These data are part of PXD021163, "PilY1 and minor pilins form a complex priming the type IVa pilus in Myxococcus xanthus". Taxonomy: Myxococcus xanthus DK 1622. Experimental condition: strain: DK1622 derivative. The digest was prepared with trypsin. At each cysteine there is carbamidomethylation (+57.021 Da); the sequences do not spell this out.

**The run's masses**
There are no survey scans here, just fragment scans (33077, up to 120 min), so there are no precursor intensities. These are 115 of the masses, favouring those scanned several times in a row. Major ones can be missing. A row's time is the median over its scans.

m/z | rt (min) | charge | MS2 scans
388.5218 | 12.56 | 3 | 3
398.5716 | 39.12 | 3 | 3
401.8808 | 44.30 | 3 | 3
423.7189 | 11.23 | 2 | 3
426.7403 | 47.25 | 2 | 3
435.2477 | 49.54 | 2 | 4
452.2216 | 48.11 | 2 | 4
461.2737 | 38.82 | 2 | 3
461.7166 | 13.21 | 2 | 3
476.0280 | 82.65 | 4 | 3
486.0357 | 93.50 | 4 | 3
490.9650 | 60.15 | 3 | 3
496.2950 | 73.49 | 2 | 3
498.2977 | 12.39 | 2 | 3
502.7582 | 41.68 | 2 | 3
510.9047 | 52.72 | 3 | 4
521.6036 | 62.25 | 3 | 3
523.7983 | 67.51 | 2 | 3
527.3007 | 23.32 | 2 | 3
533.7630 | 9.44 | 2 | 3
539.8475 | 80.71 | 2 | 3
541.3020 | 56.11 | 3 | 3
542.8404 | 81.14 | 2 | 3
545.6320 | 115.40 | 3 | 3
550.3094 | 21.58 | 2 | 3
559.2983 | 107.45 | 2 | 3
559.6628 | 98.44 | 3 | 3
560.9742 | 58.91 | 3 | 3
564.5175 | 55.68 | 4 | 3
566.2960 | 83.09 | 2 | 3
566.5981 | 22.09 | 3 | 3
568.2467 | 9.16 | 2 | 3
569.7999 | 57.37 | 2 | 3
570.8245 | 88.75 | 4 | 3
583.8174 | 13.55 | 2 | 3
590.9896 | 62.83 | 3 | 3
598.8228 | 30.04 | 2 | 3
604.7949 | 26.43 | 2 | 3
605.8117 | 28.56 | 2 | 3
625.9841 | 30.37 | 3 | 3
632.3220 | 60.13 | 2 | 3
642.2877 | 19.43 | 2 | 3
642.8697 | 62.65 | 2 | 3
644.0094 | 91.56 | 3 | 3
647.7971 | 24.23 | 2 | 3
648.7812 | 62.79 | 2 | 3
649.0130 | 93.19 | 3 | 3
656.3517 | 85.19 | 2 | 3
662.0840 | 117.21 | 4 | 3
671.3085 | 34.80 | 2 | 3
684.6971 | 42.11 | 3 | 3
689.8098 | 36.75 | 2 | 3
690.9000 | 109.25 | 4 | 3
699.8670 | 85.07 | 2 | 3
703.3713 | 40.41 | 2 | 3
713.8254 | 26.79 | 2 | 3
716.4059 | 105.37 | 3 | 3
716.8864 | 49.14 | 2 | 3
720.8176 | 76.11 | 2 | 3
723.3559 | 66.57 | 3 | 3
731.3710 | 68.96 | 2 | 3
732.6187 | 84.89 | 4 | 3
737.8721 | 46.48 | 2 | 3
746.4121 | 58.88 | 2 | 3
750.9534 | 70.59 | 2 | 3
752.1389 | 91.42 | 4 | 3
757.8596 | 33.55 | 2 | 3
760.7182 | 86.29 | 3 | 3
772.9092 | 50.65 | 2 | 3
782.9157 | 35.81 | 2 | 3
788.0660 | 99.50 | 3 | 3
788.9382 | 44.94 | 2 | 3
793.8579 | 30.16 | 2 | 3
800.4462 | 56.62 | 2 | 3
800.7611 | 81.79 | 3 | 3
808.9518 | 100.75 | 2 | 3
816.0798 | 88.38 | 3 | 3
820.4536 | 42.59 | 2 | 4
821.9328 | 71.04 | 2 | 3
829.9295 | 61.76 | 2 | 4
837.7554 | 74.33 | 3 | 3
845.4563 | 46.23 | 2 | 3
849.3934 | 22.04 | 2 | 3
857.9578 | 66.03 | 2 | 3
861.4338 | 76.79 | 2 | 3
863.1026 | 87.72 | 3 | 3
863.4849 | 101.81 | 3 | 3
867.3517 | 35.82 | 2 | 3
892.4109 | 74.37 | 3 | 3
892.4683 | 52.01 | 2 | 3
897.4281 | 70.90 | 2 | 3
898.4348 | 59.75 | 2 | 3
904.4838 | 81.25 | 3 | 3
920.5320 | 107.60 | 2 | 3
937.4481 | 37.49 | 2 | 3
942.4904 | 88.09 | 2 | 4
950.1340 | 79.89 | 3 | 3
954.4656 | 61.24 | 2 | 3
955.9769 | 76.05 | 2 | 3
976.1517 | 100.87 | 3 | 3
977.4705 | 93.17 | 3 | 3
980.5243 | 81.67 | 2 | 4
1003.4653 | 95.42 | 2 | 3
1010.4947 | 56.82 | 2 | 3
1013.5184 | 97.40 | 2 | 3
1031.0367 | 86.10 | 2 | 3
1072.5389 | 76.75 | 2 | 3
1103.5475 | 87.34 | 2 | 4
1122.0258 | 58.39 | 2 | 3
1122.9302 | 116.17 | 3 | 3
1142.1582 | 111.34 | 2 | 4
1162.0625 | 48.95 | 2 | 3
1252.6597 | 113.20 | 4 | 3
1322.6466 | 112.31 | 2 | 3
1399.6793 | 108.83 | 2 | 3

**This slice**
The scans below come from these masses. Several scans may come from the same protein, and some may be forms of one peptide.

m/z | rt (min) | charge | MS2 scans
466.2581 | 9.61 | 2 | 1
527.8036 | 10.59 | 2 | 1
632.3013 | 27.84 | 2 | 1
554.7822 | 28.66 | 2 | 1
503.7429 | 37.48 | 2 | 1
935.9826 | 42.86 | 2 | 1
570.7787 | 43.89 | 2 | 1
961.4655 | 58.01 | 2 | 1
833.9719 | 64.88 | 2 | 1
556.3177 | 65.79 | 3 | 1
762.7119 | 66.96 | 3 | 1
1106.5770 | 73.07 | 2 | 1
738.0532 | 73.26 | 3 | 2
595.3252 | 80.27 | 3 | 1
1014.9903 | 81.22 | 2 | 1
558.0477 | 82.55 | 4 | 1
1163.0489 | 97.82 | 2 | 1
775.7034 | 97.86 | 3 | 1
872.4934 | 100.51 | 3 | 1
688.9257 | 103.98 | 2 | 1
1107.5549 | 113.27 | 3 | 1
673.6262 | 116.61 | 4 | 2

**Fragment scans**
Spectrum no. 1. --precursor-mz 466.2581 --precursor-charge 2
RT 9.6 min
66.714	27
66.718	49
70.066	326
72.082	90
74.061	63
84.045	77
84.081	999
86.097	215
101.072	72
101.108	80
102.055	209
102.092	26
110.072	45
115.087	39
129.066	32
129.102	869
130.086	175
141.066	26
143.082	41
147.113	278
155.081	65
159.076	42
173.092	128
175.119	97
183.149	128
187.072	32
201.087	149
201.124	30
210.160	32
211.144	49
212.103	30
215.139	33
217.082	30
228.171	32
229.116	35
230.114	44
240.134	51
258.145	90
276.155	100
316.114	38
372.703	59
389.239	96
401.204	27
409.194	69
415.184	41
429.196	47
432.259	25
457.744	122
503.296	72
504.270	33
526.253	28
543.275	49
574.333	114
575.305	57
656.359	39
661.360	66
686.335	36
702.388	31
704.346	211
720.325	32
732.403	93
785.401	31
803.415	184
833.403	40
Top candidate: KVEADIEK
Confidence: 99%
Runners-up: nothing close
Ions assigned:
66.714	27 none
66.718	49 none
70.066	326 none
72.082	90 V immonium
74.061	63 none
84.045	77 E-H2O immonium
84.081	999 K-NH3 immonium
86.097	215 L/I immonium
101.072	72 none
101.108	80 a1
102.055	209 E immonium
102.092	26 none
110.072	45 none
115.087	39 none
129.066	32 none
129.102	869 y1-H2O
130.086	175 y1-NH3
141.066	26 none
143.082	41 none
147.113	278 y1
155.081	65 none
159.076	42 none
173.092	128 none
175.119	97 none
183.149	128 none
187.072	32 none
201.087	149 none
201.124	30 none
210.160	32 b2-H2O
211.144	49 b2-NH3
212.103	30 none
215.139	33 none
217.082	30 none
228.171	32 b2
229.116	35 none
230.114	44 none
240.134	51 none
258.145	90 y2-H2O
276.155	100 y2
316.114	38 int EAD
372.703	59 none
389.239	96 y3
401.204	27 none
409.194	69 none
415.184	41 int VEAD
429.196	47 int EADI
432.259	25 none
457.744	122 precursor-NH3^2
503.296	72 none
504.270	33 y4
526.253	28 b5-NH3
543.275	49 b5
574.333	114 none
575.305	57 y5
656.359	39 b6
661.360	66 none
686.335	36 y6-H2O
702.388	31 none
704.346	211 y6
720.325	32 none
732.403	93 none
785.401	31 b7
803.415	184 y7
833.403	40 none

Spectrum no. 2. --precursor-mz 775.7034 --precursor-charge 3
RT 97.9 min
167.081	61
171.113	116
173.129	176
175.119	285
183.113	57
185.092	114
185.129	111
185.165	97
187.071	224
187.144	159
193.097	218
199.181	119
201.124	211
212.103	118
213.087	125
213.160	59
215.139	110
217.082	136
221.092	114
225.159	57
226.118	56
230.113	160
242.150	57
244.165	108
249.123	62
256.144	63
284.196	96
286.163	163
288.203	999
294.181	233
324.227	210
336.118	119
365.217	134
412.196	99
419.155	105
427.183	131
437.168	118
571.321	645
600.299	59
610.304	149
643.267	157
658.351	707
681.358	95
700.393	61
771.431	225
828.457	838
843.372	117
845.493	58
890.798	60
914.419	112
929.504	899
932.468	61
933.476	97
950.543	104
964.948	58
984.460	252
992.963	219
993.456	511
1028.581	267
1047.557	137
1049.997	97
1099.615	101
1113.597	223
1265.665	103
Top candidate: GYDTFACAGPWAVTGLSPADLR
Confidence: 99%
Runners-up: nothing close
Ions assigned:
167.081	61 int SP-H2O
171.113	116 int AV
173.129	176 int VT-CO
175.119	285 y1
183.113	57 int VT-H2O
185.092	114 int SP
185.129	111 none
185.165	97 none
187.071	224 int AD
187.144	159 none
193.097	218 a2
199.181	119 none
201.124	211 int VT
212.103	118 none
213.087	125 none
213.160	59 none
215.139	110 none
217.082	136 int DT
221.092	114 b2
225.159	57 none
226.118	56 int AGP
230.113	160 none
242.150	57 none
244.165	108 none
249.123	62 int TF
256.144	63 none
284.196	96 none
286.163	163 y5^2
288.203	999 y2
294.181	233 none
324.227	210 none
336.118	119 b3
365.217	134 none
412.196	99 int AGPW
419.155	105 b4-H2O
427.183	131 none
437.168	118 b4
571.321	645 y5
600.299	59 none
610.304	149 none
643.267	157 none
658.351	707 y6
681.358	95 none
700.393	61 none
771.431	225 y7
828.457	838 y8
843.372	117 none
845.493	58 none
890.798	60 none
914.419	112 none
929.504	899 y9
932.468	61 none
933.476	97 none
950.543	104 none
964.948	58 none
984.460	252 none
992.963	219 none
993.456	511 none
1028.581	267 y10
1047.557	137 none
1049.997	97 none
1099.615	101 y11
1113.597	223 none
1265.665	103 none

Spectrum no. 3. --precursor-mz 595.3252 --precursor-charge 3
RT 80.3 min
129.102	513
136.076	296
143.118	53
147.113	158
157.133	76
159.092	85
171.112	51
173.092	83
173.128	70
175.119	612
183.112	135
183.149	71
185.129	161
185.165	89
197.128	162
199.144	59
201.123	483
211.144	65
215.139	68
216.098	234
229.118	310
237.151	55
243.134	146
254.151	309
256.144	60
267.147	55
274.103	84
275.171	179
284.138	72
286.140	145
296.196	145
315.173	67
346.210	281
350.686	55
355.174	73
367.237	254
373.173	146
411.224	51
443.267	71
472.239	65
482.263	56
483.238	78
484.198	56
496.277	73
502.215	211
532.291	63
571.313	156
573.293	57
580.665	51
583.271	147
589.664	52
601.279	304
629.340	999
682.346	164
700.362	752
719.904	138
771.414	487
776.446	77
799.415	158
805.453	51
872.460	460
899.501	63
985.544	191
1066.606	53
Top candidate: VEGSEVVVLTAAPWAGAK
Confidence: 99%
Runners-up: nothing close
Ions assigned:
129.102	513 y1-H2O
136.076	296 none
143.118	53 none
147.113	158 y1
157.133	76 none
159.092	85 W immonium
171.112	51 none
173.092	83 int TA
173.128	70 none
175.119	612 none
183.112	135 none
183.149	71 none
185.129	161 none
185.165	89 none
197.128	162 int LT-H2O
199.144	59 int VV
201.123	483 a2
211.144	65 none
215.139	68 int LT
216.098	234 none
229.118	310 b2
237.151	55 none
243.134	146 none
254.151	309 none
256.144	60 int PW-CO
267.147	55 none
274.103	84 int EGS
275.171	179 y3
284.138	72 int PW
286.140	145 b3
296.196	145 none
315.173	67 y6^2
346.210	281 y4
350.686	55 y7^2
355.174	73 int APW
367.237	254 none
373.173	146 b4
411.224	51 none
443.267	71 none
472.239	65 none
482.263	56 none
483.238	78 int PWAGA
484.198	56 b5-H2O
496.277	73 none
502.215	211 b5
532.291	63 y5
571.313	156 none
573.293	57 none
580.665	51 none
583.271	147 b6-H2O
589.664	52 none
601.279	304 b6
629.340	999 y6
682.346	164 b7-H2O
700.362	752 b7
719.904	138 none
771.414	487 y8
776.446	77 none
799.415	158 b8
805.453	51 none
872.460	460 y9
899.501	63 none
985.544	191 y10
1066.606	53 y11-H2O

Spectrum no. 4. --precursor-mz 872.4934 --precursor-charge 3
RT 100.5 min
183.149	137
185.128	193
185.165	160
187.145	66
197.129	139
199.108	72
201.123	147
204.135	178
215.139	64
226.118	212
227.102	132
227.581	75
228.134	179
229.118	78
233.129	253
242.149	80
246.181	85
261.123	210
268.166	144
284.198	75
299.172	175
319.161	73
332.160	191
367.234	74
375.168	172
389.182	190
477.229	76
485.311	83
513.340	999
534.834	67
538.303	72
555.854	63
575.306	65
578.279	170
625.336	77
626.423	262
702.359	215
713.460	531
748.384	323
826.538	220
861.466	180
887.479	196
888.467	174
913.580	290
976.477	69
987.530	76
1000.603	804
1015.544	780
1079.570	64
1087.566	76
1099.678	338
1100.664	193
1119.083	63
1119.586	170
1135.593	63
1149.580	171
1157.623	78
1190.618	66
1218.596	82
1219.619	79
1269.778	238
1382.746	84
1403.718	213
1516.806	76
Top candidate: KVTLSDGSVQPYAGLVSSISLPGLVK
Confidence: 90%
Runners-up: nothing close
Ions assigned:
183.149	137 none
185.128	193 none
185.165	160 none
187.145	66 int TL-CO
197.129	139 int TL-H2O
199.108	72 none
201.123	147 int VT
204.135	178 none
215.139	64 int TL
226.118	212 int QP
227.102	132 none
227.581	75 none
228.134	179 int VQ
229.118	78 none
233.129	253 int PY-CO
242.149	80 int AGL
246.181	85 y2
261.123	210 int PY
268.166	144 int LPG
284.198	75 none
299.172	175 none
319.161	73 none
332.160	191 int PYA
367.234	74 int PGLV
375.168	172 none
389.182	190 int QPY
477.229	76 none
485.311	83 none
513.340	999 y5
534.834	67 none
538.303	72 none
555.854	63 none
575.306	65 none
578.279	170 none
625.336	77 none
626.423	262 y6
702.359	215 b14^2
713.460	531 y7
748.384	323 none
826.538	220 y8
861.466	180 none
887.479	196 b9
888.467	174 none
913.580	290 y9
976.477	69 none
987.530	76 none
1000.603	804 y10
1015.544	780 b10
1079.570	64 none
1087.566	76 none
1099.678	338 y11
1100.664	193 none
1119.083	63 none
1119.586	170 none
1135.593	63 none
1149.580	171 none
1157.623	78 none
1190.618	66 none
1218.596	82 none
1219.619	79 none
1269.778	238 y13
1382.746	84 none
1403.718	213 b14
1516.806	76 b15

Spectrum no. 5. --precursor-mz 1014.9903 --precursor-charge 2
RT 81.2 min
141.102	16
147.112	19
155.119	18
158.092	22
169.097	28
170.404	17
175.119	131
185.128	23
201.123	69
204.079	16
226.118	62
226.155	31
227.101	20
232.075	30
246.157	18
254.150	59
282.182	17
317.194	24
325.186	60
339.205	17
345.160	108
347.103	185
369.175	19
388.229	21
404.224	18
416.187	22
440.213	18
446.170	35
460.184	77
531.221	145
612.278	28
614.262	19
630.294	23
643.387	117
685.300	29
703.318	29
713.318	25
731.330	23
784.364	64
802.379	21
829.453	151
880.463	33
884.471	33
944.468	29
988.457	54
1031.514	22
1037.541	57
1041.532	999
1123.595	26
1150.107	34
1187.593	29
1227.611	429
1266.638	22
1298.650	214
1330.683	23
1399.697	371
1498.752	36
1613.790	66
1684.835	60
Top candidate: ALCADVTAWPDADAALAAAR
Confidence: 99%
Runners-up: nothing close
Ions assigned:
141.102	16 none
147.112	19 none
155.119	18 none
158.092	22 y1-NH3
169.097	28 none
170.404	17 none
175.119	131 y1
185.128	23 b2
201.123	69 int VT
204.079	16 int CA-CO
226.118	62 none
226.155	31 none
227.101	20 none
232.075	30 int CA
246.157	18 y2
254.150	59 none
282.182	17 none
317.194	24 y3
325.186	60 none
339.205	17 none
345.160	108 b3
347.103	185 int CAD
369.175	19 none
388.229	21 y4
404.224	18 none
416.187	22 none
440.213	18 none
446.170	35 int CADV
460.184	77 int LCAD
531.221	145 b5
612.278	28 b6-H2O
614.262	19 none
630.294	23 b6
643.387	117 y7
685.300	29 none
703.318	29 none
713.318	25 b7-H2O
731.330	23 b7
784.364	64 b8-H2O
802.379	21 b8
829.453	151 y9
880.463	33 none
884.471	33 none
944.468	29 y10
988.457	54 b9
1031.514	22 none
1037.541	57 none
1041.532	999 y11
1123.595	26 none
1150.107	34 none
1187.593	29 none
1227.611	429 y12
1266.638	22 none
1298.650	214 y13
1330.683	23 none
1399.697	371 y14
1498.752	36 y15
1613.790	66 y16
1684.835	60 y17

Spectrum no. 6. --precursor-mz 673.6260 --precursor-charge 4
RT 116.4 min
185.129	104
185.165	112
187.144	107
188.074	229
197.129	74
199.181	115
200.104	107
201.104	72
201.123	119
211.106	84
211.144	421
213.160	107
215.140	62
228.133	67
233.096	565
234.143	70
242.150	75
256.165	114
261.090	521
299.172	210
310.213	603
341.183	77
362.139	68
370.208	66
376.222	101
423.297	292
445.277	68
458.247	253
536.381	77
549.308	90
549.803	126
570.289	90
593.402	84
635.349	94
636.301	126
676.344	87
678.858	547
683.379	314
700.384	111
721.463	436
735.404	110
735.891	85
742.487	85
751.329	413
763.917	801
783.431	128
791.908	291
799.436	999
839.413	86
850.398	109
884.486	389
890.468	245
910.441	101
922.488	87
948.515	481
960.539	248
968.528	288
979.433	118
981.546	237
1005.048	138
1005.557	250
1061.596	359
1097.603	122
Top candidate: MEPIVILGAGLAGLSTAHFLNKPWR
Confidence: 99%
Runners-up: nothing close
Ions assigned:
185.129	104 int LA
185.165	112 int IV-CO
187.144	107 none
188.074	229 none
197.129	74 none
199.181	115 none
200.104	107 none
201.104	72 none
201.123	119 int LS
211.106	84 none
211.144	421 int PI
213.160	107 int IV
215.140	62 none
228.133	67 int LN
233.096	565 a2
234.143	70 none
242.150	75 int LGA
256.165	114 none
261.090	521 b2
299.172	210 int LGAG
310.213	603 int PIV
341.183	77 none
362.139	68 none
370.208	66 none
376.222	101 none
423.297	292 int PIVI
445.277	68 none
458.247	253 y3
536.381	77 int PIVIL
549.308	90 y8^2
549.803	126 none
570.289	90 b5
593.402	84 int PIVILG
635.349	94 y10^2
636.301	126 none
676.344	87 none
678.858	547 y11^2
683.379	314 b6
700.384	111 y5
721.463	436 none
735.404	110 y12^2
735.891	85 none
742.487	85 none
751.329	413 none
763.917	801 y13^2
783.431	128 none
791.908	291 none
799.436	999 y14^2
839.413	86 none
850.398	109 none
884.486	389 y16^2
890.468	245 none
910.441	101 none
922.488	87 none
948.515	481 y18^2
960.539	248 y7
968.528	288 none
979.433	118 none
981.546	237 b10
1005.048	138 y19^2
1005.557	250 y19^2+i
1061.596	359 y20^2
1097.603	122 y8

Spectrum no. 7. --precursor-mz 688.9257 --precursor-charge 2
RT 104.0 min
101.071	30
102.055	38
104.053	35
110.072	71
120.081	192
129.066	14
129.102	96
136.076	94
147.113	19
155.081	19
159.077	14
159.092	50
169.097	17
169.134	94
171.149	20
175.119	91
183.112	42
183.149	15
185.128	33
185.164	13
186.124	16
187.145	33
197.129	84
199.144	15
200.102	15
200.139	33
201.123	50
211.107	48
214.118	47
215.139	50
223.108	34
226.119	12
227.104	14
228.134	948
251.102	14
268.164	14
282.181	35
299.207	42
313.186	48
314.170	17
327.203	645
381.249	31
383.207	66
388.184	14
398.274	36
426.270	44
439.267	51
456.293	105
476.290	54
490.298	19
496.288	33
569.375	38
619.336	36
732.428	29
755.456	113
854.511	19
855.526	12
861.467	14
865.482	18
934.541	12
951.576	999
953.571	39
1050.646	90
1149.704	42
Top candidate: LNVVPVWIPALR
Confidence: 99%
Runners-up: nothing close
Ions assigned:
101.071	30 none
102.055	38 none
104.053	35 none
110.072	71 none
120.081	192 none
129.066	14 none
129.102	96 none
136.076	94 none
147.113	19 none
155.081	19 none
159.077	14 none
159.092	50 W immonium
169.097	17 int PA
169.134	94 int VP-CO
171.149	20 int VV-CO
175.119	91 y1
183.112	42 none
183.149	15 none
185.128	33 int AL
185.164	13 none
186.124	16 int NV-CO
187.145	33 none
197.129	84 int VP
199.144	15 int VV
200.102	15 none
200.139	33 a2
201.123	50 none
211.107	48 b2-NH3
214.118	47 int NV
215.139	50 none
223.108	34 none
226.119	12 none
227.104	14 none
228.134	948 b2
251.102	14 none
268.164	14 none
282.181	35 int IPA
299.207	42 a3
313.186	48 int NVV
314.170	17 none
327.203	645 b3
381.249	31 none
383.207	66 int PVW
388.184	14 none
398.274	36 a4
426.270	44 b4
439.267	51 y4-NH3
456.293	105 y4
476.290	54 y8^2
490.298	19 none
496.288	33 int PVWI
569.375	38 y5
619.336	36 none
732.428	29 none
755.456	113 y6
854.511	19 none
855.526	12 none
861.467	14 none
865.482	18 none
934.541	12 y8-NH3
951.576	999 y8
953.571	39 none
1050.646	90 y9
1149.704	42 y10

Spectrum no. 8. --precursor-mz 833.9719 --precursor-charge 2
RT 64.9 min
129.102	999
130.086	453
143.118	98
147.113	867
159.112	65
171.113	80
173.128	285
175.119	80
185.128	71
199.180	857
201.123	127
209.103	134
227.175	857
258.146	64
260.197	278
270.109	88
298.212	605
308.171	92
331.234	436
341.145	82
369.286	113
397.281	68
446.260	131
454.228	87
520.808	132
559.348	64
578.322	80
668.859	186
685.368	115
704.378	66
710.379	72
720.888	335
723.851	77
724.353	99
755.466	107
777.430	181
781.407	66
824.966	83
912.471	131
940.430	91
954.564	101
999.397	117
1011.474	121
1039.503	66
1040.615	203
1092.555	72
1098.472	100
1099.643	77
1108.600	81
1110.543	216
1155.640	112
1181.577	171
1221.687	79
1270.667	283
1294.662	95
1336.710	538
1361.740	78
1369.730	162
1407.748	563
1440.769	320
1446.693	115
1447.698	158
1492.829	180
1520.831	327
Top candidate: LLAVDDERPVLDAIK
Confidence: 99%
Runners-up: nothing close
Ions assigned:
129.102	999 y1-H2O
130.086	453 y1-NH3
143.118	98 int AV-CO
147.113	867 y1
159.112	65 none
171.113	80 int AV
173.128	285 none
175.119	80 none
185.128	71 int LA
199.180	857 a2
201.123	127 none
209.103	134 none
227.175	857 b2
258.146	64 none
260.197	278 y2
270.109	88 none
298.212	605 b3
308.171	92 none
331.234	436 y3
341.145	82 none
369.286	113 a4
397.281	68 b4
446.260	131 y4
454.228	87 none
520.808	132 y9^2
559.348	64 y5
578.322	80 y10^2
668.859	186 b12^2
685.368	115 y12^2
704.378	66 b13^2
710.379	72 none
720.888	335 y13^2
723.851	77 none
724.353	99 none
755.466	107 y7
777.430	181 y14^2
781.407	66 none
824.966	83 precursor-H2O^2
912.471	131 b8
940.430	91 none
954.564	101 none
999.397	117 none
1011.474	121 none
1039.503	66 none
1040.615	203 y9
1092.555	72 none
1098.472	100 none
1099.643	77 none
1108.600	81 b10
1110.543	216 none
1155.640	112 y10
1181.577	171 none
1221.687	79 b11
1270.667	283 y11
1294.662	95 none
1336.710	538 b12
1361.740	78 none
1369.730	162 y12
1407.748	563 b13
1440.769	320 y13
1446.693	115 none
1447.698	158 none
1492.829	180 a14
1520.831	327 b14

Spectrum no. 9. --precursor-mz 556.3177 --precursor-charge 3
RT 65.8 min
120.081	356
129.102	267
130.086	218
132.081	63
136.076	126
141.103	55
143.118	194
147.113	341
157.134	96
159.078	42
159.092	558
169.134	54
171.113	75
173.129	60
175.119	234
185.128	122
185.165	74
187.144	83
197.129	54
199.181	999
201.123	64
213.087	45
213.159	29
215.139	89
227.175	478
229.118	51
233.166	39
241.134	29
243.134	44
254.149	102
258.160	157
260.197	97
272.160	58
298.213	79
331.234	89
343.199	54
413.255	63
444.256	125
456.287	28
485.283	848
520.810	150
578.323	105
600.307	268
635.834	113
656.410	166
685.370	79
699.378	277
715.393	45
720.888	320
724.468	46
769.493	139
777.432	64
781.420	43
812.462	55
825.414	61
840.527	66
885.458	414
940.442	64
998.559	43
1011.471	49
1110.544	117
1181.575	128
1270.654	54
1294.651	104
Same neutral mass as scan 8, at another charge. Recurring here: that scan's y2, y3, y9^2, y10^2, y11, y12^2, y13^2 and y14^2.
Top candidate: LLAVDDERPVLDAIK
Confidence: 99%
Runners-up: nothing close
Ions assigned:
120.081	356 none
129.102	267 y1-H2O
130.086	218 y1-NH3
132.081	63 none
136.076	126 none
141.103	55 none
143.118	194 none
147.113	341 y1
157.134	96 none
159.078	42 none
159.092	558 none
169.134	54 none
171.113	75 none
173.129	60 none
175.119	234 none
185.128	122 none
185.165	74 none
187.144	83 none
197.129	54 none
199.181	999 a2
201.123	64 none
213.087	45 none
213.159	29 none
215.139	89 none
227.175	478 b2
229.118	51 none
233.166	39 none
241.134	29 none
243.134	44 none
254.149	102 none
258.160	157 none
260.197	97 y2
272.160	58 none
298.213	79 b3
331.234	89 y3
343.199	54 none
413.255	63 none
444.256	125 none
456.287	28 y8^2
485.283	848 none
520.810	150 y9^2
578.323	105 y10^2
600.307	268 none
635.834	113 y11^2
656.410	166 none
685.370	79 y12^2
699.378	277 none
715.393	45 none
720.888	320 y13^2
724.468	46 none
769.493	139 none
777.432	64 y14^2
781.420	43 none
812.462	55 none
825.414	61 none
840.527	66 none
885.458	414 none
940.442	64 none
998.559	43 none
1011.471	49 none
1110.544	117 none
1181.575	128 none
1270.654	54 y11
1294.651	104 none
Likely interfering peptide: ILWVDPVNR, charge 2, m/z 556.32; its peaks: y1 175.119, b3 413.255, y4 485.283, y5 600.307, y6 699.378, y7 885.458

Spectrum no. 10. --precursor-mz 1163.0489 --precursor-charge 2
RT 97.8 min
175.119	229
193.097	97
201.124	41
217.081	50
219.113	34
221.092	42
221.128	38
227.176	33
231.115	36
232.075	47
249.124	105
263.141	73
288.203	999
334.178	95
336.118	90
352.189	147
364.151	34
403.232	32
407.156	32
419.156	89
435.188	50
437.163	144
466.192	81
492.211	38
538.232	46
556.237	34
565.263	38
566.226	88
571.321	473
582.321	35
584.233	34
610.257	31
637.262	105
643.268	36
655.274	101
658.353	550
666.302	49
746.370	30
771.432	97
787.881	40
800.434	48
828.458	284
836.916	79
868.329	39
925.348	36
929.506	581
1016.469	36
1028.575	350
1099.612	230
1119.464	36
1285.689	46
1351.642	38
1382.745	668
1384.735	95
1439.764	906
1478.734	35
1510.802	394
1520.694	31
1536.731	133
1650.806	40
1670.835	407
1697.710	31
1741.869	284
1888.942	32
Same neutral mass as scan 2, in a different charge state and at about the same time. Recurring here: that scan's y2, y5, y6, y7, y8, y9, y10 and y11.
Top candidate: GYDTFACAGPWAVTGLSPADLR
Confidence: 99%
Runners-up: nothing close
Ions assigned:
175.119	229 y1
193.097	97 a2
201.124	41 int VT
217.081	50 int DT
219.113	34 int FA
221.092	42 b2
221.128	38 int TF-CO
227.176	33 none
231.115	36 int TF-H2O
232.075	47 int AC
249.124	105 int TF
263.141	73 none
288.203	999 y2
334.178	95 none
336.118	90 b3
352.189	147 none
364.151	34 int DTF
403.232	32 y3
407.156	32 none
419.156	89 b4-H2O
435.188	50 int DTFA
437.163	144 b4
466.192	81 none
492.211	38 none
538.232	46 none
556.237	34 a5
565.263	38 none
566.226	88 b5-H2O
571.321	473 y5
582.321	35 none
584.233	34 b5
610.257	31 none
637.262	105 b6-H2O
643.268	36 none
655.274	101 b6
658.353	550 y6
666.302	49 none
746.370	30 none
771.432	97 y7
787.881	40 none
800.434	48 none
828.458	284 y8
836.916	79 none
868.329	39 b8-H2O
925.348	36 b9-H2O
929.506	581 y9
1016.469	36 none
1028.575	350 y10
1099.612	230 y11
1119.464	36 none
1285.689	46 y12
1351.642	38 none
1382.745	668 y13
1384.735	95 none
1439.764	906 y14
1478.734	35 none
1510.802	394 y15
1520.694	31 none
1536.731	133 none
1650.806	40 none
1670.835	407 y16
1697.710	31 none
1741.869	284 y17
1888.942	32 y18

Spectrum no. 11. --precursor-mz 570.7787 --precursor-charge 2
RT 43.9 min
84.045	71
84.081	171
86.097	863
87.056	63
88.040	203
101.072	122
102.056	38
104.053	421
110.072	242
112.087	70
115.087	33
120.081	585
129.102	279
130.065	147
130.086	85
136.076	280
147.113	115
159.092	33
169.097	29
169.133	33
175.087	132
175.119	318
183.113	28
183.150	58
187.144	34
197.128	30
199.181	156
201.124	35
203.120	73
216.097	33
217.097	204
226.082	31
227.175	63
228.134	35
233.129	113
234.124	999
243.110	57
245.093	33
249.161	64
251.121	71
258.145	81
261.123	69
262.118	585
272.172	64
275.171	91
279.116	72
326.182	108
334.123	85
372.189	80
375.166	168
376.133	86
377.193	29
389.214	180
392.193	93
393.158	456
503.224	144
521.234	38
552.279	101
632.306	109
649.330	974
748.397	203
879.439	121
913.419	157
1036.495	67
Top candidate: NFMVPYNQK
Confidence: 99%
Runners-up: nothing close
Ions assigned:
84.045	71 Q-NH3 immonium
84.081	171 K-NH3 immonium
86.097	863 none
87.056	63 a1
88.040	203 none
101.072	122 Q immonium
102.056	38 none
104.053	421 M immonium
110.072	242 none
112.087	70 none
115.087	33 none
120.081	585 F immonium
129.102	279 y1-H2O
130.065	147 none
130.086	85 y1-NH3
136.076	280 Y immonium
147.113	115 y1
159.092	33 none
169.097	29 none
169.133	33 int VP-CO
175.087	132 none
175.119	318 none
183.113	28 none
183.150	58 none
187.144	34 none
197.128	30 int VP
199.181	156 none
201.124	35 none
203.120	73 none
216.097	33 none
217.097	204 none
226.082	31 none
227.175	63 none
228.134	35 none
233.129	113 int PY-CO
234.124	999 a2
243.110	57 int NQ
245.093	33 b2-NH3
249.161	64 none
251.121	71 int FM-CO
258.145	81 y2-NH3
261.123	69 int PY
262.118	585 b2
272.172	64 none
275.171	91 y2
279.116	72 int FM
326.182	108 none
334.123	85 none
372.189	80 y3-NH3
375.166	168 int PYN
376.133	86 b3-NH3
377.193	29 none
389.214	180 y3
392.193	93 none
393.158	456 b3
503.224	144 int PYNQ
521.234	38 none
552.279	101 y4
632.306	109 y5-NH3
649.330	974 y5
748.397	203 y6
879.439	121 y7
913.419	157 none
1036.495	67 none

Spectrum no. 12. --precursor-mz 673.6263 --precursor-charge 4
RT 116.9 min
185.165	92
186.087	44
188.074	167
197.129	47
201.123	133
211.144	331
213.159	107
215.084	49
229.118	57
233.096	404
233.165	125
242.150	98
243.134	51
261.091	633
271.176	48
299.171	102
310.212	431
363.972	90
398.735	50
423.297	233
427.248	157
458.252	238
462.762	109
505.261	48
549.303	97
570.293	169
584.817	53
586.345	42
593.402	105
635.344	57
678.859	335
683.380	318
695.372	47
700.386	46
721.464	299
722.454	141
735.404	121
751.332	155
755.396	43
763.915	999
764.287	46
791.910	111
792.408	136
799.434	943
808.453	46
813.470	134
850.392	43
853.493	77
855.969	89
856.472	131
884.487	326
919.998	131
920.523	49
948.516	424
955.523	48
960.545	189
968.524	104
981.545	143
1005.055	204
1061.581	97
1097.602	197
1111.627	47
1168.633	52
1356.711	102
The same precursor as scan 6. Recurring here: scan 6's y11^2, y12^2, y13^2, y14^2, y16^2, y18^2, y19^2 and y20^2.
Top candidate: MEPIVILGAGLAGLSTAHFLNKPWR
Confidence: 99%
Runners-up: nothing close
Ions assigned:
185.165	92 int IV-CO
186.087	44 int GAG
188.074	167 none
197.129	47 none
201.123	133 int LS
211.144	331 int PI
213.159	107 int IV
215.084	49 none
229.118	57 none
233.096	404 a2
233.165	125 none
242.150	98 int LGA
243.134	51 none
261.091	633 b2
271.176	48 none
299.171	102 int LGAG
310.212	431 int PIV
363.972	90 none
398.735	50 none
423.297	233 int PIVI
427.248	157 none
458.252	238 y3
462.762	109 none
505.261	48 none
549.303	97 y8^2
570.293	169 b5
584.817	53 y9^2
586.345	42 y4
593.402	105 int PIVILG
635.344	57 y10^2
678.859	335 y11^2
683.380	318 b6
695.372	47 none
700.386	46 y5
721.464	299 none
722.454	141 none
735.404	121 y12^2
751.332	155 none
755.396	43 y13-NH3^2
763.915	999 y13^2
764.287	46 none
791.910	111 none
792.408	136 none
799.434	943 y14^2
808.453	46 none
813.470	134 y6
850.392	43 none
853.493	77 b8
855.969	89 y15^2
856.472	131 y15^2+i
884.487	326 y16^2
919.998	131 y17^2
920.523	49 none
948.516	424 y18^2
955.523	48 none
960.545	189 y7
968.524	104 none
981.545	143 b10
1005.055	204 y19^2
1061.581	97 y20^2
1097.602	197 y8
1111.627	47 none
1168.633	52 y9
1356.711	102 y11

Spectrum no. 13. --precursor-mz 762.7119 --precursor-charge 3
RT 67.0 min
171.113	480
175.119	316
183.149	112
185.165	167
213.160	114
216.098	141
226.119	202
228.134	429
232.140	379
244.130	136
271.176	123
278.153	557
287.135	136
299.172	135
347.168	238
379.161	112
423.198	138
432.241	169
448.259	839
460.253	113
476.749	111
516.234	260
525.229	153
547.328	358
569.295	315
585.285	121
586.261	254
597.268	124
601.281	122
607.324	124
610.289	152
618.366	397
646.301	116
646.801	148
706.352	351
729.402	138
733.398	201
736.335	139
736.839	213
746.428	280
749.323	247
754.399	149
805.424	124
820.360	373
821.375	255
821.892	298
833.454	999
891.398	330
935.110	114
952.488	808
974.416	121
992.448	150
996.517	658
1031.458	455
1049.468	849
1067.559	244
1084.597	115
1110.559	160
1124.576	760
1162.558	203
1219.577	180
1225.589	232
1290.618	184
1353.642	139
Top candidate: VEGHYYAATGIGAYSQAVGIMK
Confidence: 99%
Runners-up: nothing close
Ions assigned:
171.113	480 int GI
175.119	316 none
183.149	112 none
185.165	167 none
213.160	114 none
216.098	141 int SQ
226.119	202 int AAT-H2O
228.134	429 int GIG
232.140	379 none
244.130	136 int AAT
271.176	123 none
278.153	557 y2
287.135	136 int SQA
299.172	135 int QAV
347.168	238 none
379.161	112 int YSQ
423.198	138 b4
432.241	169 none
448.259	839 y4
460.253	113 none
476.749	111 none
516.234	260 b10-H2O^2
525.229	153 none
547.328	358 y5
569.295	315 none
585.285	121 none
586.261	254 b5
597.268	124 none
601.281	122 b12-H2O^2
607.324	124 none
610.289	152 b12^2
618.366	397 y6
646.301	116 none
646.801	148 none
706.352	351 none
729.402	138 y7-NH3
733.398	201 none
736.335	139 none
736.839	213 none
746.428	280 y7
749.323	247 b6
754.399	149 none
805.424	124 none
820.360	373 b7
821.375	255 none
821.892	298 none
833.454	999 y8
891.398	330 b8
935.110	114 none
952.488	808 none
974.416	121 none
992.448	150 b9
996.517	658 y9
1031.458	455 b10-H2O
1049.468	849 b10
1067.559	244 y10
1084.597	115 none
1110.559	160 none
1124.576	760 y11
1162.558	203 b11
1219.577	180 b12
1225.589	232 none
1290.618	184 b13
1353.642	139 none

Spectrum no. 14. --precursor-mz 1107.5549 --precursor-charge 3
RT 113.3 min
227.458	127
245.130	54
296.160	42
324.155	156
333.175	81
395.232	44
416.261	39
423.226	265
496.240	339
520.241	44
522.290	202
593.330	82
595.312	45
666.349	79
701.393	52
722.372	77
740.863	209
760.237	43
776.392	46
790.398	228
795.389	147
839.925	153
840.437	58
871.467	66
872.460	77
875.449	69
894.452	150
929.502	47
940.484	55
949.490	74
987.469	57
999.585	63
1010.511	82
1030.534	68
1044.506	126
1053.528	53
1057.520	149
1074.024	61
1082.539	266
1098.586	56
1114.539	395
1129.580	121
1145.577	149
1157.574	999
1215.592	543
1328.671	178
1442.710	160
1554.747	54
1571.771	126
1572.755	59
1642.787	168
Top candidate: FPYQVNTHGLPPEVVAENLTGYVEAVYGEK
Confidence: 99%
Runners-up: nothing close
Ions assigned:
227.458	127 none
245.130	54 b2
296.160	42 none
324.155	156 int PPE
333.175	81 y3
395.232	44 none
416.261	39 none
423.226	265 int PPEV
496.240	339 y4
520.241	44 none
522.290	202 int PPEVV
593.330	82 int PPEVVA
595.312	45 y5
666.349	79 y6
701.393	52 none
722.372	77 none
740.863	209 b13^2
760.237	43 none
776.392	46 none
790.398	228 b14^2
795.389	147 y7
839.925	153 b15^2
840.437	58 none
871.467	66 none
872.460	77 none
875.449	69 b16^2
894.452	150 y8
929.502	47 none
940.484	55 none
949.490	74 none
987.469	57 b8
999.585	63 none
1010.511	82 none
1030.534	68 none
1044.506	126 b9
1053.528	53 b19^2
1057.520	149 y9
1074.024	61 y20-NH3^2
1082.539	266 y20^2
1098.586	56 none
1114.539	395 y10
1129.580	121 a10
1145.577	149 none
1157.574	999 b10
1215.592	543 y11
1328.671	178 y12
1442.710	160 y13
1554.747	54 y14-NH3
1571.771	126 y14
1572.755	59 none
1642.787	168 y15

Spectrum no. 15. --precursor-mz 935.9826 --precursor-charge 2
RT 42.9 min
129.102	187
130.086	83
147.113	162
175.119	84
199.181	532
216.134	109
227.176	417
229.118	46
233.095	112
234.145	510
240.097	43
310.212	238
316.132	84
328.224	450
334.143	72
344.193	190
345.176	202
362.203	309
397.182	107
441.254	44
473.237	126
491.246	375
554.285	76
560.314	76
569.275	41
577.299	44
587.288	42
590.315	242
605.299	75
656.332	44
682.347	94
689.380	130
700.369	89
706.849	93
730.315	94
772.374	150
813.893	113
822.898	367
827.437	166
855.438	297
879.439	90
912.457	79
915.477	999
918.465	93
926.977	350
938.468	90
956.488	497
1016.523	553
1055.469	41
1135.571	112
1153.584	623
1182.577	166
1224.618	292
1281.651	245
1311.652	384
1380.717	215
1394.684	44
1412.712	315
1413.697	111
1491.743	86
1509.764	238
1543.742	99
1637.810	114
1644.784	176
Top candidate: LITMTSAHTPEVVEQSK
Confidence: 99%
Runners-up: nothing close
Ions assigned:
129.102	187 y1-H2O
130.086	83 y1-NH3
147.113	162 y1
175.119	84 none
199.181	532 a2
216.134	109 y2-H2O
227.176	417 b2
229.118	46 int EV
233.095	112 int TM
234.145	510 y2
240.097	43 none
310.212	238 b3-H2O
316.132	84 int TMT-H2O
328.224	450 b3
334.143	72 int TMT
344.193	190 y3-H2O
345.176	202 y3-NH3
362.203	309 y3
397.182	107 int TSAH
441.254	44 b4-H2O
473.237	126 y4-H2O
491.246	375 y4
554.285	76 int PEVVE
560.314	76 b5
569.275	41 none
577.299	44 y10^2
587.288	42 none
590.315	242 y5
605.299	75 none
656.332	44 y12^2
682.347	94 none
689.380	130 y6
700.369	89 b7-H2O
706.849	93 y13^2
730.315	94 none
772.374	150 y14^2
813.893	113 y15-H2O^2
822.898	367 y15^2
827.437	166 none
855.438	297 b8
879.439	90 y16^2
912.457	79 none
915.477	999 y8
918.465	93 none
926.977	350 precursor-H2O^2
938.468	90 b9-H2O
956.488	497 b9
1016.523	553 y9
1055.469	41 none
1135.571	112 y10-H2O
1153.584	623 y10
1182.577	166 b11
1224.618	292 y11
1281.651	245 b12
1311.652	384 y12
1380.717	215 b13
1394.684	44 y13-H2O
1412.712	315 y13
1413.697	111 none
1491.743	86 b14-H2O
1509.764	238 b14
1543.742	99 y14
1637.810	114 b15
1644.784	176 y15

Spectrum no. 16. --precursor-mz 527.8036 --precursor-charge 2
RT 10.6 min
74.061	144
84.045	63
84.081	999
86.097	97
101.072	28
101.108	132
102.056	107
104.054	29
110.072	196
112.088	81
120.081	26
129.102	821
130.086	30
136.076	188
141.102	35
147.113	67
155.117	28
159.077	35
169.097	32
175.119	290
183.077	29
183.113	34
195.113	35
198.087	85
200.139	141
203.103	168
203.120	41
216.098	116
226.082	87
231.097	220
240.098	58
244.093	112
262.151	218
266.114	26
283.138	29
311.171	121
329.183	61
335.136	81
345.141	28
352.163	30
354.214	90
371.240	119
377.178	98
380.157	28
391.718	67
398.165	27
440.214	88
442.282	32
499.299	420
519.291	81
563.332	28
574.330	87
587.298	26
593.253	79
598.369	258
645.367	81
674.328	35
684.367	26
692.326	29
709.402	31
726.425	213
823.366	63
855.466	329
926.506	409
Top candidate: KAEQVGAPVR
Confidence: 99%
Runners-up: nothing close
Ions assigned:
74.061	144 none
84.045	63 E-H2O immonium
84.081	999 K-NH3 immonium
86.097	97 none
101.072	28 Q immonium
101.108	132 a1
102.056	107 E immonium
104.054	29 none
110.072	196 none
112.088	81 R-NH3 immonium
120.081	26 none
129.102	821 none
130.086	30 none
136.076	188 none
141.102	35 none
147.113	67 none
155.117	28 none
159.077	35 none
169.097	32 none
175.119	290 y1
183.077	29 none
183.113	34 b2-NH3
195.113	35 none
198.087	85 none
200.139	141 b2
203.103	168 none
203.120	41 none
216.098	116 none
226.082	87 none
231.097	220 none
240.098	58 none
244.093	112 none
262.151	218 none
266.114	26 none
283.138	29 none
311.171	121 b3-H2O
329.183	61 b3
335.136	81 none
345.141	28 none
352.163	30 none
354.214	90 y3-NH3
371.240	119 y3
377.178	98 none
380.157	28 none
391.718	67 none
398.165	27 none
440.214	88 b4-NH3
442.282	32 y4
499.299	420 y5
519.291	81 precursor-NH3^2
563.332	28 none
574.330	87 none
587.298	26 none
593.253	79 none
598.369	258 y6
645.367	81 none
674.328	35 none
684.367	26 b7
692.326	29 none
709.402	31 y7-NH3
726.425	213 y7
823.366	63 none
855.466	329 y8
926.506	409 y9

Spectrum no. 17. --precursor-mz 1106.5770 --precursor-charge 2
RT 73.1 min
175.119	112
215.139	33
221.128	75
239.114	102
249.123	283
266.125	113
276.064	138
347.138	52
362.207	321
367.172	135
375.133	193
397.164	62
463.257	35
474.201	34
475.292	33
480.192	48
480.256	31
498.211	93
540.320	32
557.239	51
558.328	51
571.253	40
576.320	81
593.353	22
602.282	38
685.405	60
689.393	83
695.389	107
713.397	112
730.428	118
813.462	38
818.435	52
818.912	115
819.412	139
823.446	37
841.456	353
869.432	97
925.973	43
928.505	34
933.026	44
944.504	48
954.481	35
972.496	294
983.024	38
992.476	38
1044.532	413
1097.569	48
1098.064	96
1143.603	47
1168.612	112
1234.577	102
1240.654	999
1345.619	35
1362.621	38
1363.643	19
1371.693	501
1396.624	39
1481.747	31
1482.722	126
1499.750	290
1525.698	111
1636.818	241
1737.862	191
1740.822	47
Top candidate: TFLITHQMPVPEELGSGTVR
Confidence: 99%
Runners-up: nothing close
Ions assigned:
175.119	112 y1
215.139	33 int IT
221.128	75 a2
239.114	102 int TH
249.123	283 b2
266.125	113 int HQ
276.064	138 none
347.138	52 none
362.207	321 b3
367.172	135 int THQ
375.133	193 none
397.164	62 int HQM
463.257	35 none
474.201	34 none
475.292	33 b4
480.192	48 none
480.256	31 int ITHQ
498.211	93 int THQM
540.320	32 none
557.239	51 none
558.328	51 b5-H2O
571.253	40 none
576.320	81 none
593.353	22 none
602.282	38 none
685.405	60 a6
689.393	83 y7
695.389	107 b6-H2O
713.397	112 b6
730.428	118 none
813.462	38 a7
818.435	52 y8
818.912	115 none
819.412	139 none
823.446	37 b7-H2O
841.456	353 b7
869.432	97 y16^2
925.973	43 y17^2
928.505	34 none
933.026	44 none
944.504	48 a8
954.481	35 b8-H2O
972.496	294 b8
983.024	38 none
992.476	38 none
1044.532	413 y10
1097.569	48 precursor-H2O^2
1098.064	96 precursor-NH3^2
1143.603	47 y11
1168.612	112 b10
1234.577	102 none
1240.654	999 y12
1345.619	35 none
1362.621	38 none
1363.643	19 none
1371.693	501 y13
1396.624	39 none
1481.747	31 y14-H2O
1482.722	126 y14-NH3
1499.750	290 y14
1525.698	111 none
1636.818	241 none
1737.862	191 y16
1740.822	47 none
Likely interfering peptide: CDVVTLYQGGQYNLYEYK, charge 2, m/z 1107.01; its peaks: b2 276.064, b3 375.133, b4 474.201, y4 602.282, y7 992.476, y10 1234.577, y12 1525.698

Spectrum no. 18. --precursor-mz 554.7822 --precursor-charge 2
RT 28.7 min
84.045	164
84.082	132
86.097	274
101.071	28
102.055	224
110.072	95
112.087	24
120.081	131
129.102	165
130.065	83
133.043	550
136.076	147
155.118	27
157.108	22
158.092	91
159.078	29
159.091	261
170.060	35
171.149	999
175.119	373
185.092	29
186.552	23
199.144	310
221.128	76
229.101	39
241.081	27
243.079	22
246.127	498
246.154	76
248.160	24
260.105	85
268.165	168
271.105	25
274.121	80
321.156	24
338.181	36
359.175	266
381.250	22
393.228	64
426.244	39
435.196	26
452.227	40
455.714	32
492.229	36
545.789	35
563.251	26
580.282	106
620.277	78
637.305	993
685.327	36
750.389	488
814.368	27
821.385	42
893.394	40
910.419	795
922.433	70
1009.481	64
Top candidate: VVCIGQNYR
Confidence: 99%
Runners-up: nothing close
Ions assigned:
84.045	164 Q-NH3 immonium
84.082	132 none
86.097	274 L/I immonium
101.071	28 Q immonium
102.055	224 none
110.072	95 none
112.087	24 R-NH3 immonium
120.081	131 none
129.102	165 none
130.065	83 none
133.043	550 C(cam) immonium
136.076	147 Y immonium
155.118	27 none
157.108	22 y1-H2O
158.092	91 y1-NH3
159.078	29 none
159.091	261 none
170.060	35 none
171.149	999 a2
175.119	373 y1
185.092	29 none
186.552	23 none
199.144	310 b2
221.128	76 none
229.101	39 none
241.081	27 none
243.079	22 none
246.127	498 int CI-CO
246.154	76 none
248.160	24 none
260.105	85 int VC
268.165	168 none
271.105	25 none
274.121	80 int CI
321.156	24 y2-NH3
338.181	36 y2
359.175	266 b3
381.250	22 none
393.228	64 none
426.244	39 none
435.196	26 y3-NH3
452.227	40 y3
455.714	32 y7^2
492.229	36 none
545.789	35 none
563.251	26 none
580.282	106 y4
620.277	78 y5-NH3
637.305	993 y5
685.327	36 none
750.389	488 y6
814.368	27 none
821.385	42 none
893.394	40 y7-NH3
910.419	795 y7
922.433	70 none
1009.481	64 y8

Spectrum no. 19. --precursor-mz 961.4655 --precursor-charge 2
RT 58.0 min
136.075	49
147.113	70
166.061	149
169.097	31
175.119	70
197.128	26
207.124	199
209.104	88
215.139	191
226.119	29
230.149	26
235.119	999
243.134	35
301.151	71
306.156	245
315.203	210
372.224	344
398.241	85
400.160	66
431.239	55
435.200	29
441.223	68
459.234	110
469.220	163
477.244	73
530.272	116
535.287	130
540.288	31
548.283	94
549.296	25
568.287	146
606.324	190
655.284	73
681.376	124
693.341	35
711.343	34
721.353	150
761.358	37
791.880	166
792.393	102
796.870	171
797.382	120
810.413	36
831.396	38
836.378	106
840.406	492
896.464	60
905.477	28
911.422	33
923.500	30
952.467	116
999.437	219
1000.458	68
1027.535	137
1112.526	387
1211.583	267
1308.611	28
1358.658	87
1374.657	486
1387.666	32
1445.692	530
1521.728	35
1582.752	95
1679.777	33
Top candidate: EIPHAYVLYDDAYGPAK
Confidence: 90%
Runners-up: nothing close
Ions assigned:
136.075	49 Y immonium
147.113	70 y1
166.061	149 none
169.097	31 int PA
175.119	70 none
197.128	26 none
207.124	199 int PH-CO
209.104	88 int HA
215.139	191 a2
226.119	29 int GPA
230.149	26 none
235.119	999 int PH
243.134	35 b2
301.151	71 none
306.156	245 int PHA
315.203	210 y3
372.224	344 y4
398.241	85 none
400.160	66 none
431.239	55 none
435.200	29 none
441.223	68 none
459.234	110 b4-H2O
469.220	163 int PHAY
477.244	73 b4
530.272	116 b5-H2O
535.287	130 y5
540.288	31 none
548.283	94 b5
549.296	25 none
568.287	146 int PHAYV
606.324	190 y6
655.284	73 none
681.376	124 int PHAYVL
693.341	35 b6-H2O
711.343	34 b6
721.353	150 y7
761.358	37 none
791.880	166 y14^2
792.393	102 none
796.870	171 none
797.382	120 none
810.413	36 b7
831.396	38 y15-H2O^2
836.378	106 y8
840.406	492 y15^2
896.464	60 none
905.477	28 none
911.422	33 none
923.500	30 b8
952.467	116 precursor-H2O^2
999.437	219 y9
1000.458	68 none
1027.535	137 none
1112.526	387 y10
1211.583	267 y11
1308.611	28 none
1358.658	87 none
1374.657	486 y12
1387.666	32 none
1445.692	530 y13
1521.728	35 none
1582.752	95 y14
1679.777	33 none

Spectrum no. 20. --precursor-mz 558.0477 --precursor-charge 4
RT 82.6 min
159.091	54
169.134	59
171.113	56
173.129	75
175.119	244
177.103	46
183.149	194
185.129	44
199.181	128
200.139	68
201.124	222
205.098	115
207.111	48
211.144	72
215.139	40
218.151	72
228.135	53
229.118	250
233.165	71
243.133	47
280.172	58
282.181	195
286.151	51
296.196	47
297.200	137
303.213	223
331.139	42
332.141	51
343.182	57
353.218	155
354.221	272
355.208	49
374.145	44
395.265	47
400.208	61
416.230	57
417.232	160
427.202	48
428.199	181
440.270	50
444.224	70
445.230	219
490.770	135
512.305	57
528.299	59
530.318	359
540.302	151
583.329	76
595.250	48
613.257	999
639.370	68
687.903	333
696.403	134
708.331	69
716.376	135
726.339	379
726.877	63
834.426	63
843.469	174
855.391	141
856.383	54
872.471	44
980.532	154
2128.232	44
Top candidate: ERPDDIEPLALHFLEVHAK
Confidence: 99%
Runners-up: nothing close
Ions assigned:
159.091	54 none
169.134	59 none
171.113	56 none
173.129	75 none
175.119	244 none
177.103	46 none
183.149	194 int PL-CO
185.129	44 int LA
199.181	128 none
200.139	68 y2-H2O
201.124	222 y2-NH3
205.098	115 none
207.111	48 none
211.144	72 int PL
215.139	40 int IE-CO
218.151	72 y2
228.135	53 none
229.118	250 int DI
233.165	71 none
243.133	47 int IE
280.172	58 none
282.181	195 int PLA
286.151	51 b2
296.196	47 none
297.200	137 none
303.213	223 none
331.139	42 none
332.141	51 none
343.182	57 none
353.218	155 none
354.221	272 none
355.208	49 y3
374.145	44 none
395.265	47 int PLAL
400.208	61 none
416.230	57 none
417.232	160 none
427.202	48 none
428.199	181 b7^2
440.270	50 none
444.224	70 none
445.230	219 none
490.770	135 y8^2
512.305	57 none
528.299	59 none
530.318	359 none
540.302	151 none
583.329	76 y5
595.250	48 b5-H2O
613.257	999 b5
639.370	68 y11^2
687.903	333 y12^2
696.403	134 y6
708.331	69 b6-H2O
716.376	135 none
726.339	379 b6
726.877	63 none
834.426	63 none
843.469	174 y7
855.391	141 b7
856.383	54 none
872.471	44 none
980.532	154 y8
2128.232	44 none

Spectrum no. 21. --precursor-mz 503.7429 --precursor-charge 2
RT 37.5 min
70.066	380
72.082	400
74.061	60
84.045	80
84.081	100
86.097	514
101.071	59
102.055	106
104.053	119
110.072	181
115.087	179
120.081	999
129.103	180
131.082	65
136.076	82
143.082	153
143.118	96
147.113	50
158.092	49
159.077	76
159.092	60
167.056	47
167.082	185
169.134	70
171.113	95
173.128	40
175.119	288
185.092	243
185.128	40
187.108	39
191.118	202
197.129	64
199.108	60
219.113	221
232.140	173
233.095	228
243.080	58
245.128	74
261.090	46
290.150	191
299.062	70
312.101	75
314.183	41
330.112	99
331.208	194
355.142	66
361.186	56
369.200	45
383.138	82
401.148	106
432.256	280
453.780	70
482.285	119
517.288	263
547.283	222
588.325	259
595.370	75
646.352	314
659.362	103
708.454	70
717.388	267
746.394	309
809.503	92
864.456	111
Top candidate: EMSAAWVGR
Confidence: 99%
Runners-up: nothing close
Ions assigned:
70.066	380 none
72.082	400 V immonium
74.061	60 none
84.045	80 E-H2O immonium
84.081	100 none
86.097	514 none
101.071	59 none
102.055	106 a1
104.053	119 M immonium
110.072	181 none
115.087	179 none
120.081	999 none
129.103	180 none
131.082	65 none
136.076	82 none
143.082	153 none
143.118	96 none
147.113	50 none
158.092	49 y1-NH3
159.077	76 none
159.092	60 W immonium
167.056	47 none
167.082	185 none
169.134	70 none
171.113	95 none
173.128	40 none
175.119	288 y1
185.092	243 none
185.128	40 none
187.108	39 none
191.118	202 none
197.129	64 none
199.108	60 none
219.113	221 none
232.140	173 y2
233.095	228 a2
243.080	58 b2-H2O
245.128	74 none
261.090	46 b2
290.150	191 none
299.062	70 none
312.101	75 none
314.183	41 y3-NH3
330.112	99 b3-H2O
331.208	194 y3
355.142	66 none
361.186	56 none
369.200	45 none
383.138	82 none
401.148	106 b4-H2O
432.256	280 none
453.780	70 none
482.285	119 none
517.288	263 y4
547.283	222 none
588.325	259 y5
595.370	75 none
646.352	314 none
659.362	103 y6
708.454	70 none
717.388	267 none
746.394	309 y7
809.503	92 none
864.456	111 none
Likely interfering peptide: AAFAVDTGVR, charge 2, m/z 503.77; its peaks: b2 143.082, b3 290.150, b4 361.186, y4 432.256, y5 547.283, y6 646.352, y7 717.388, y8 864.456

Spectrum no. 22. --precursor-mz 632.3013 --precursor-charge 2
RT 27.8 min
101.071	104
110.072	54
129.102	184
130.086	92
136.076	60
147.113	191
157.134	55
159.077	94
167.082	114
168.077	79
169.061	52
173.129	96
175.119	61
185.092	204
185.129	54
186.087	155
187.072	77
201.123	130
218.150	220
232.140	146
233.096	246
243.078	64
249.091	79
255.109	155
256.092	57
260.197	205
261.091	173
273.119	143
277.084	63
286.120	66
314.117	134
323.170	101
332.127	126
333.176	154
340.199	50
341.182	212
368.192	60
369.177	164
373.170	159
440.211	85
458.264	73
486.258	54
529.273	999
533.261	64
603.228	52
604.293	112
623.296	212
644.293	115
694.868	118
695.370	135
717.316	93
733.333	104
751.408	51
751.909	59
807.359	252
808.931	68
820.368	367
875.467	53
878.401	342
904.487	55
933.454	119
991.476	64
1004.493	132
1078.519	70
Top candidate: QGSIAYDPAEGR
Confidence: 99%
Runners-up: nothing close
Ions assigned:
101.071	104 a1
110.072	54 none
129.102	184 none
130.086	92 none
136.076	60 Y immonium
147.113	191 none
157.134	55 int IA-CO
159.077	94 int EG-CO
167.082	114 none
168.077	79 b2-H2O
169.061	52 b2-NH3
173.129	96 int SI-CO
175.119	61 y1
185.092	204 none
185.129	54 int IA
186.087	155 b2
187.072	77 int EG
201.123	130 int SI
218.150	220 none
232.140	146 y2
233.096	246 none
243.078	64 none
249.091	79 none
255.109	155 b3-H2O
256.092	57 b3-NH3
260.197	205 none
261.091	173 none
273.119	143 b3
277.084	63 none
286.120	66 none
314.117	134 none
323.170	101 none
332.127	126 none
333.176	154 none
340.199	50 none
341.182	212 none
368.192	60 b4-H2O
369.177	164 b4-NH3
373.170	159 none
440.211	85 b5-NH3
458.264	73 none
486.258	54 none
529.273	999 y5
533.261	64 none
603.228	52 none
604.293	112 none
623.296	212 precursor-H2O^2
644.293	115 y6
694.868	118 none
695.370	135 none
717.316	93 b7-H2O
733.333	104 none
751.408	51 none
751.909	59 none
807.359	252 y7
808.931	68 none
820.368	367 none
875.467	53 none
878.401	342 y8
904.487	55 none
933.454	119 none
991.476	64 y9
1004.493	132 none
1078.519	70 y10

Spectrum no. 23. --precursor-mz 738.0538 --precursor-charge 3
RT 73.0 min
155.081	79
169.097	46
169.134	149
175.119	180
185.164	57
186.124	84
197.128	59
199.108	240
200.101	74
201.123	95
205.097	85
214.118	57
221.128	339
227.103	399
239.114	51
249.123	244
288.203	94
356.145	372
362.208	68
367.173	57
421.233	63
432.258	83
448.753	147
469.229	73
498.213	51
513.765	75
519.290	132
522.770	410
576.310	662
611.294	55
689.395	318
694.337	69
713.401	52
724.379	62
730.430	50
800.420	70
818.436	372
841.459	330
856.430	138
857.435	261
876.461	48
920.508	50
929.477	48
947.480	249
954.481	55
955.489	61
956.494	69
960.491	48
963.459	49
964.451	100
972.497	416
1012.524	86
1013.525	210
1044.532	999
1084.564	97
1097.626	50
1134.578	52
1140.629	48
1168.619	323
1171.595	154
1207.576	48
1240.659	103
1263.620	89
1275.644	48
Same neutral mass as scan 17, in a different charge state and at about the same time. Recurring here: that scan's b7, b8, b10, y1, y7, y8, y10 and y12.
Top candidate: TFLITHQMPVPEELGSGTVR
Confidence: 99%
Runners-up: nothing close
Ions assigned:
155.081	79 none
169.097	46 none
169.134	149 int PV-CO
175.119	180 y1
185.164	57 none
186.124	84 none
197.128	59 int PV
199.108	240 int PE-CO
200.101	74 none
201.123	95 int TV
205.097	85 none
214.118	57 none
221.128	339 a2
227.103	399 int PE
239.114	51 int TH
249.123	244 b2
288.203	94 none
356.145	372 int PEE
362.208	68 b3
367.173	57 int THQ
421.233	63 b7^2
432.258	83 y4
448.753	147 none
469.229	73 int PEEL
498.213	51 int THQM
513.765	75 y10-H2O^2
519.290	132 y5
522.770	410 y10^2
576.310	662 y6
611.294	55 none
689.395	318 y7
694.337	69 none
713.401	52 b6
724.379	62 none
730.430	50 none
800.420	70 y8-H2O
818.436	372 y8
841.459	330 b7
856.430	138 none
857.435	261 none
876.461	48 none
920.508	50 none
929.477	48 y9-H2O
947.480	249 y9
954.481	55 b8-H2O
955.489	61 b8-H2O+i
956.494	69 b8-H2O+2i
960.491	48 none
963.459	49 none
964.451	100 none
972.497	416 b8
1012.524	86 none
1013.525	210 none
1044.532	999 y10
1084.564	97 none
1097.626	50 none
1134.578	52 none
1140.629	48 a10
1168.619	323 b10
1171.595	154 none
1207.576	48 none
1240.659	103 y12
1263.620	89 none
1275.644	48 none

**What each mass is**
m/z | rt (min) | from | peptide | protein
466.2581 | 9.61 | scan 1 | KVEADIEK | Tetratricopeptide repeat protein (Q1D856)
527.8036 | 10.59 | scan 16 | KAEQVGAPVR | folC
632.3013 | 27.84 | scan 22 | QGSIAYDPAEGR | Tetratricopeptide repeat protein (Q1D856)
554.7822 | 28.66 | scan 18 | VVCIGQNYR | Fumarylacetoacetate hydrolase family protein (Q1CZW0)
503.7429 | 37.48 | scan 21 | EMSAAWVGR | Amine oxidase domain-containing protein (Q1DAZ2)
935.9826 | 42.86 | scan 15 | LITMTSAHTPEVVEQSK | Response regulator (A0A4Y6AXJ5)
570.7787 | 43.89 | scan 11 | NFMVPYNQK | Amine oxidase domain-containing protein (Q1DAZ2)
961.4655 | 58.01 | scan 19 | EIPHAYVLYDDAYGPAK | Amine oxidase domain-containing protein (Q1DAZ2)
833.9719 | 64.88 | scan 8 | LLAVDDERPVLDAIK | Response regulator (A0A4Y6AXJ5)
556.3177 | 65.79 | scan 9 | LLAVDDERPVLDAIK | Response regulator (A0A4Y6AXJ5)
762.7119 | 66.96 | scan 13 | VEGHYYAATGIGAYSQAVGIMK | Tetratricopeptide repeat protein (Q1D856)
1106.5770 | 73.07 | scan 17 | TFLITHQMPVPEELGSGTVR | Response regulator (A0A4Y6AXJ5)
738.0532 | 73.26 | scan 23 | TFLITHQMPVPEELGSGTVR | Response regulator (A0A4Y6AXJ5)
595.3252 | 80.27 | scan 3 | VEGSEVVVLTAAPWAGAK | Fumarylacetoacetate hydrolase family protein (Q1CZW0)
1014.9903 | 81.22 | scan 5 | ALCADVTAWPDADAALAAAR | folC
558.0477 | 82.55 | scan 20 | ERPDDIEPLALHFLEVHAK | frgC
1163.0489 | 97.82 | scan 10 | GYDTFACAGPWAVTGLSPADLR | Fumarylacetoacetate hydrolase family protein (Q1CZW0)
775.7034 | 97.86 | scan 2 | GYDTFACAGPWAVTGLSPADLR | Fumarylacetoacetate hydrolase family protein (Q1CZW0)
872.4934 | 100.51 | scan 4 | KVTLSDGSVQPYAGLVSSISLPGLVK | Amine oxidase domain-containing protein (Q1DAZ2)
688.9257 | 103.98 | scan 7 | LNVVPVWIPALR | frgC
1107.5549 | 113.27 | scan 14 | FPYQVNTHGLPPEVVAENLTGYVEAVYGEK | Amine oxidase domain-containing protein (Q1DAZ2)
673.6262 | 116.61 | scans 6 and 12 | MEPIVILGAGLAGLSTAHFLNKPWR | Amine oxidase domain-containing protein (Q1DAZ2)

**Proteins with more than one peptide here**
- Scans 1, 13 and 22: 3 peptides of Tetratricopeptide repeat protein (MXAN_2958, Q1D856). These scans cover residues 122-143, 236-247 and 255-262 of its 265 residues.
- Scans 2, 3, 10 and 18: 3 peptides of Fumarylacetoacetate hydrolase family protein (MXAN_5926, Q1CZW0). These scans cover residues 20-37, 59-67 and 159-180 of its 256 residues.
- Scans 4, 6, 11, 12, 14, 19 and 21: 6 peptides of Amine oxidase domain-containing protein (MXAN_1943, Q1DAZ2). These scans cover residues 1-25, 92-121, 148-156, 164-172, 239-264 and 379-395 of its 437 residues.
- Scans 5 and 16: 2 peptides of Dihydrofolate synthase/folylpolyglutamate synthase (folC, Q1D8V1). These scans cover residues 186-195 and 355-374 of its 410 residues.
- Scans 7 and 20: 2 peptides of Sigma-54 dependent DNA-binding response regulator FrgC (frgC, Q1DD85). These scans cover residues 301-331 of its 466 residues.
- Scans 8, 9, 15, 17 and 23: 3 peptides of Response regulator (BHS09_05610, A0A4Y6AXJ5). These scans cover residues 63-97 and 159-175 of its 206 residues.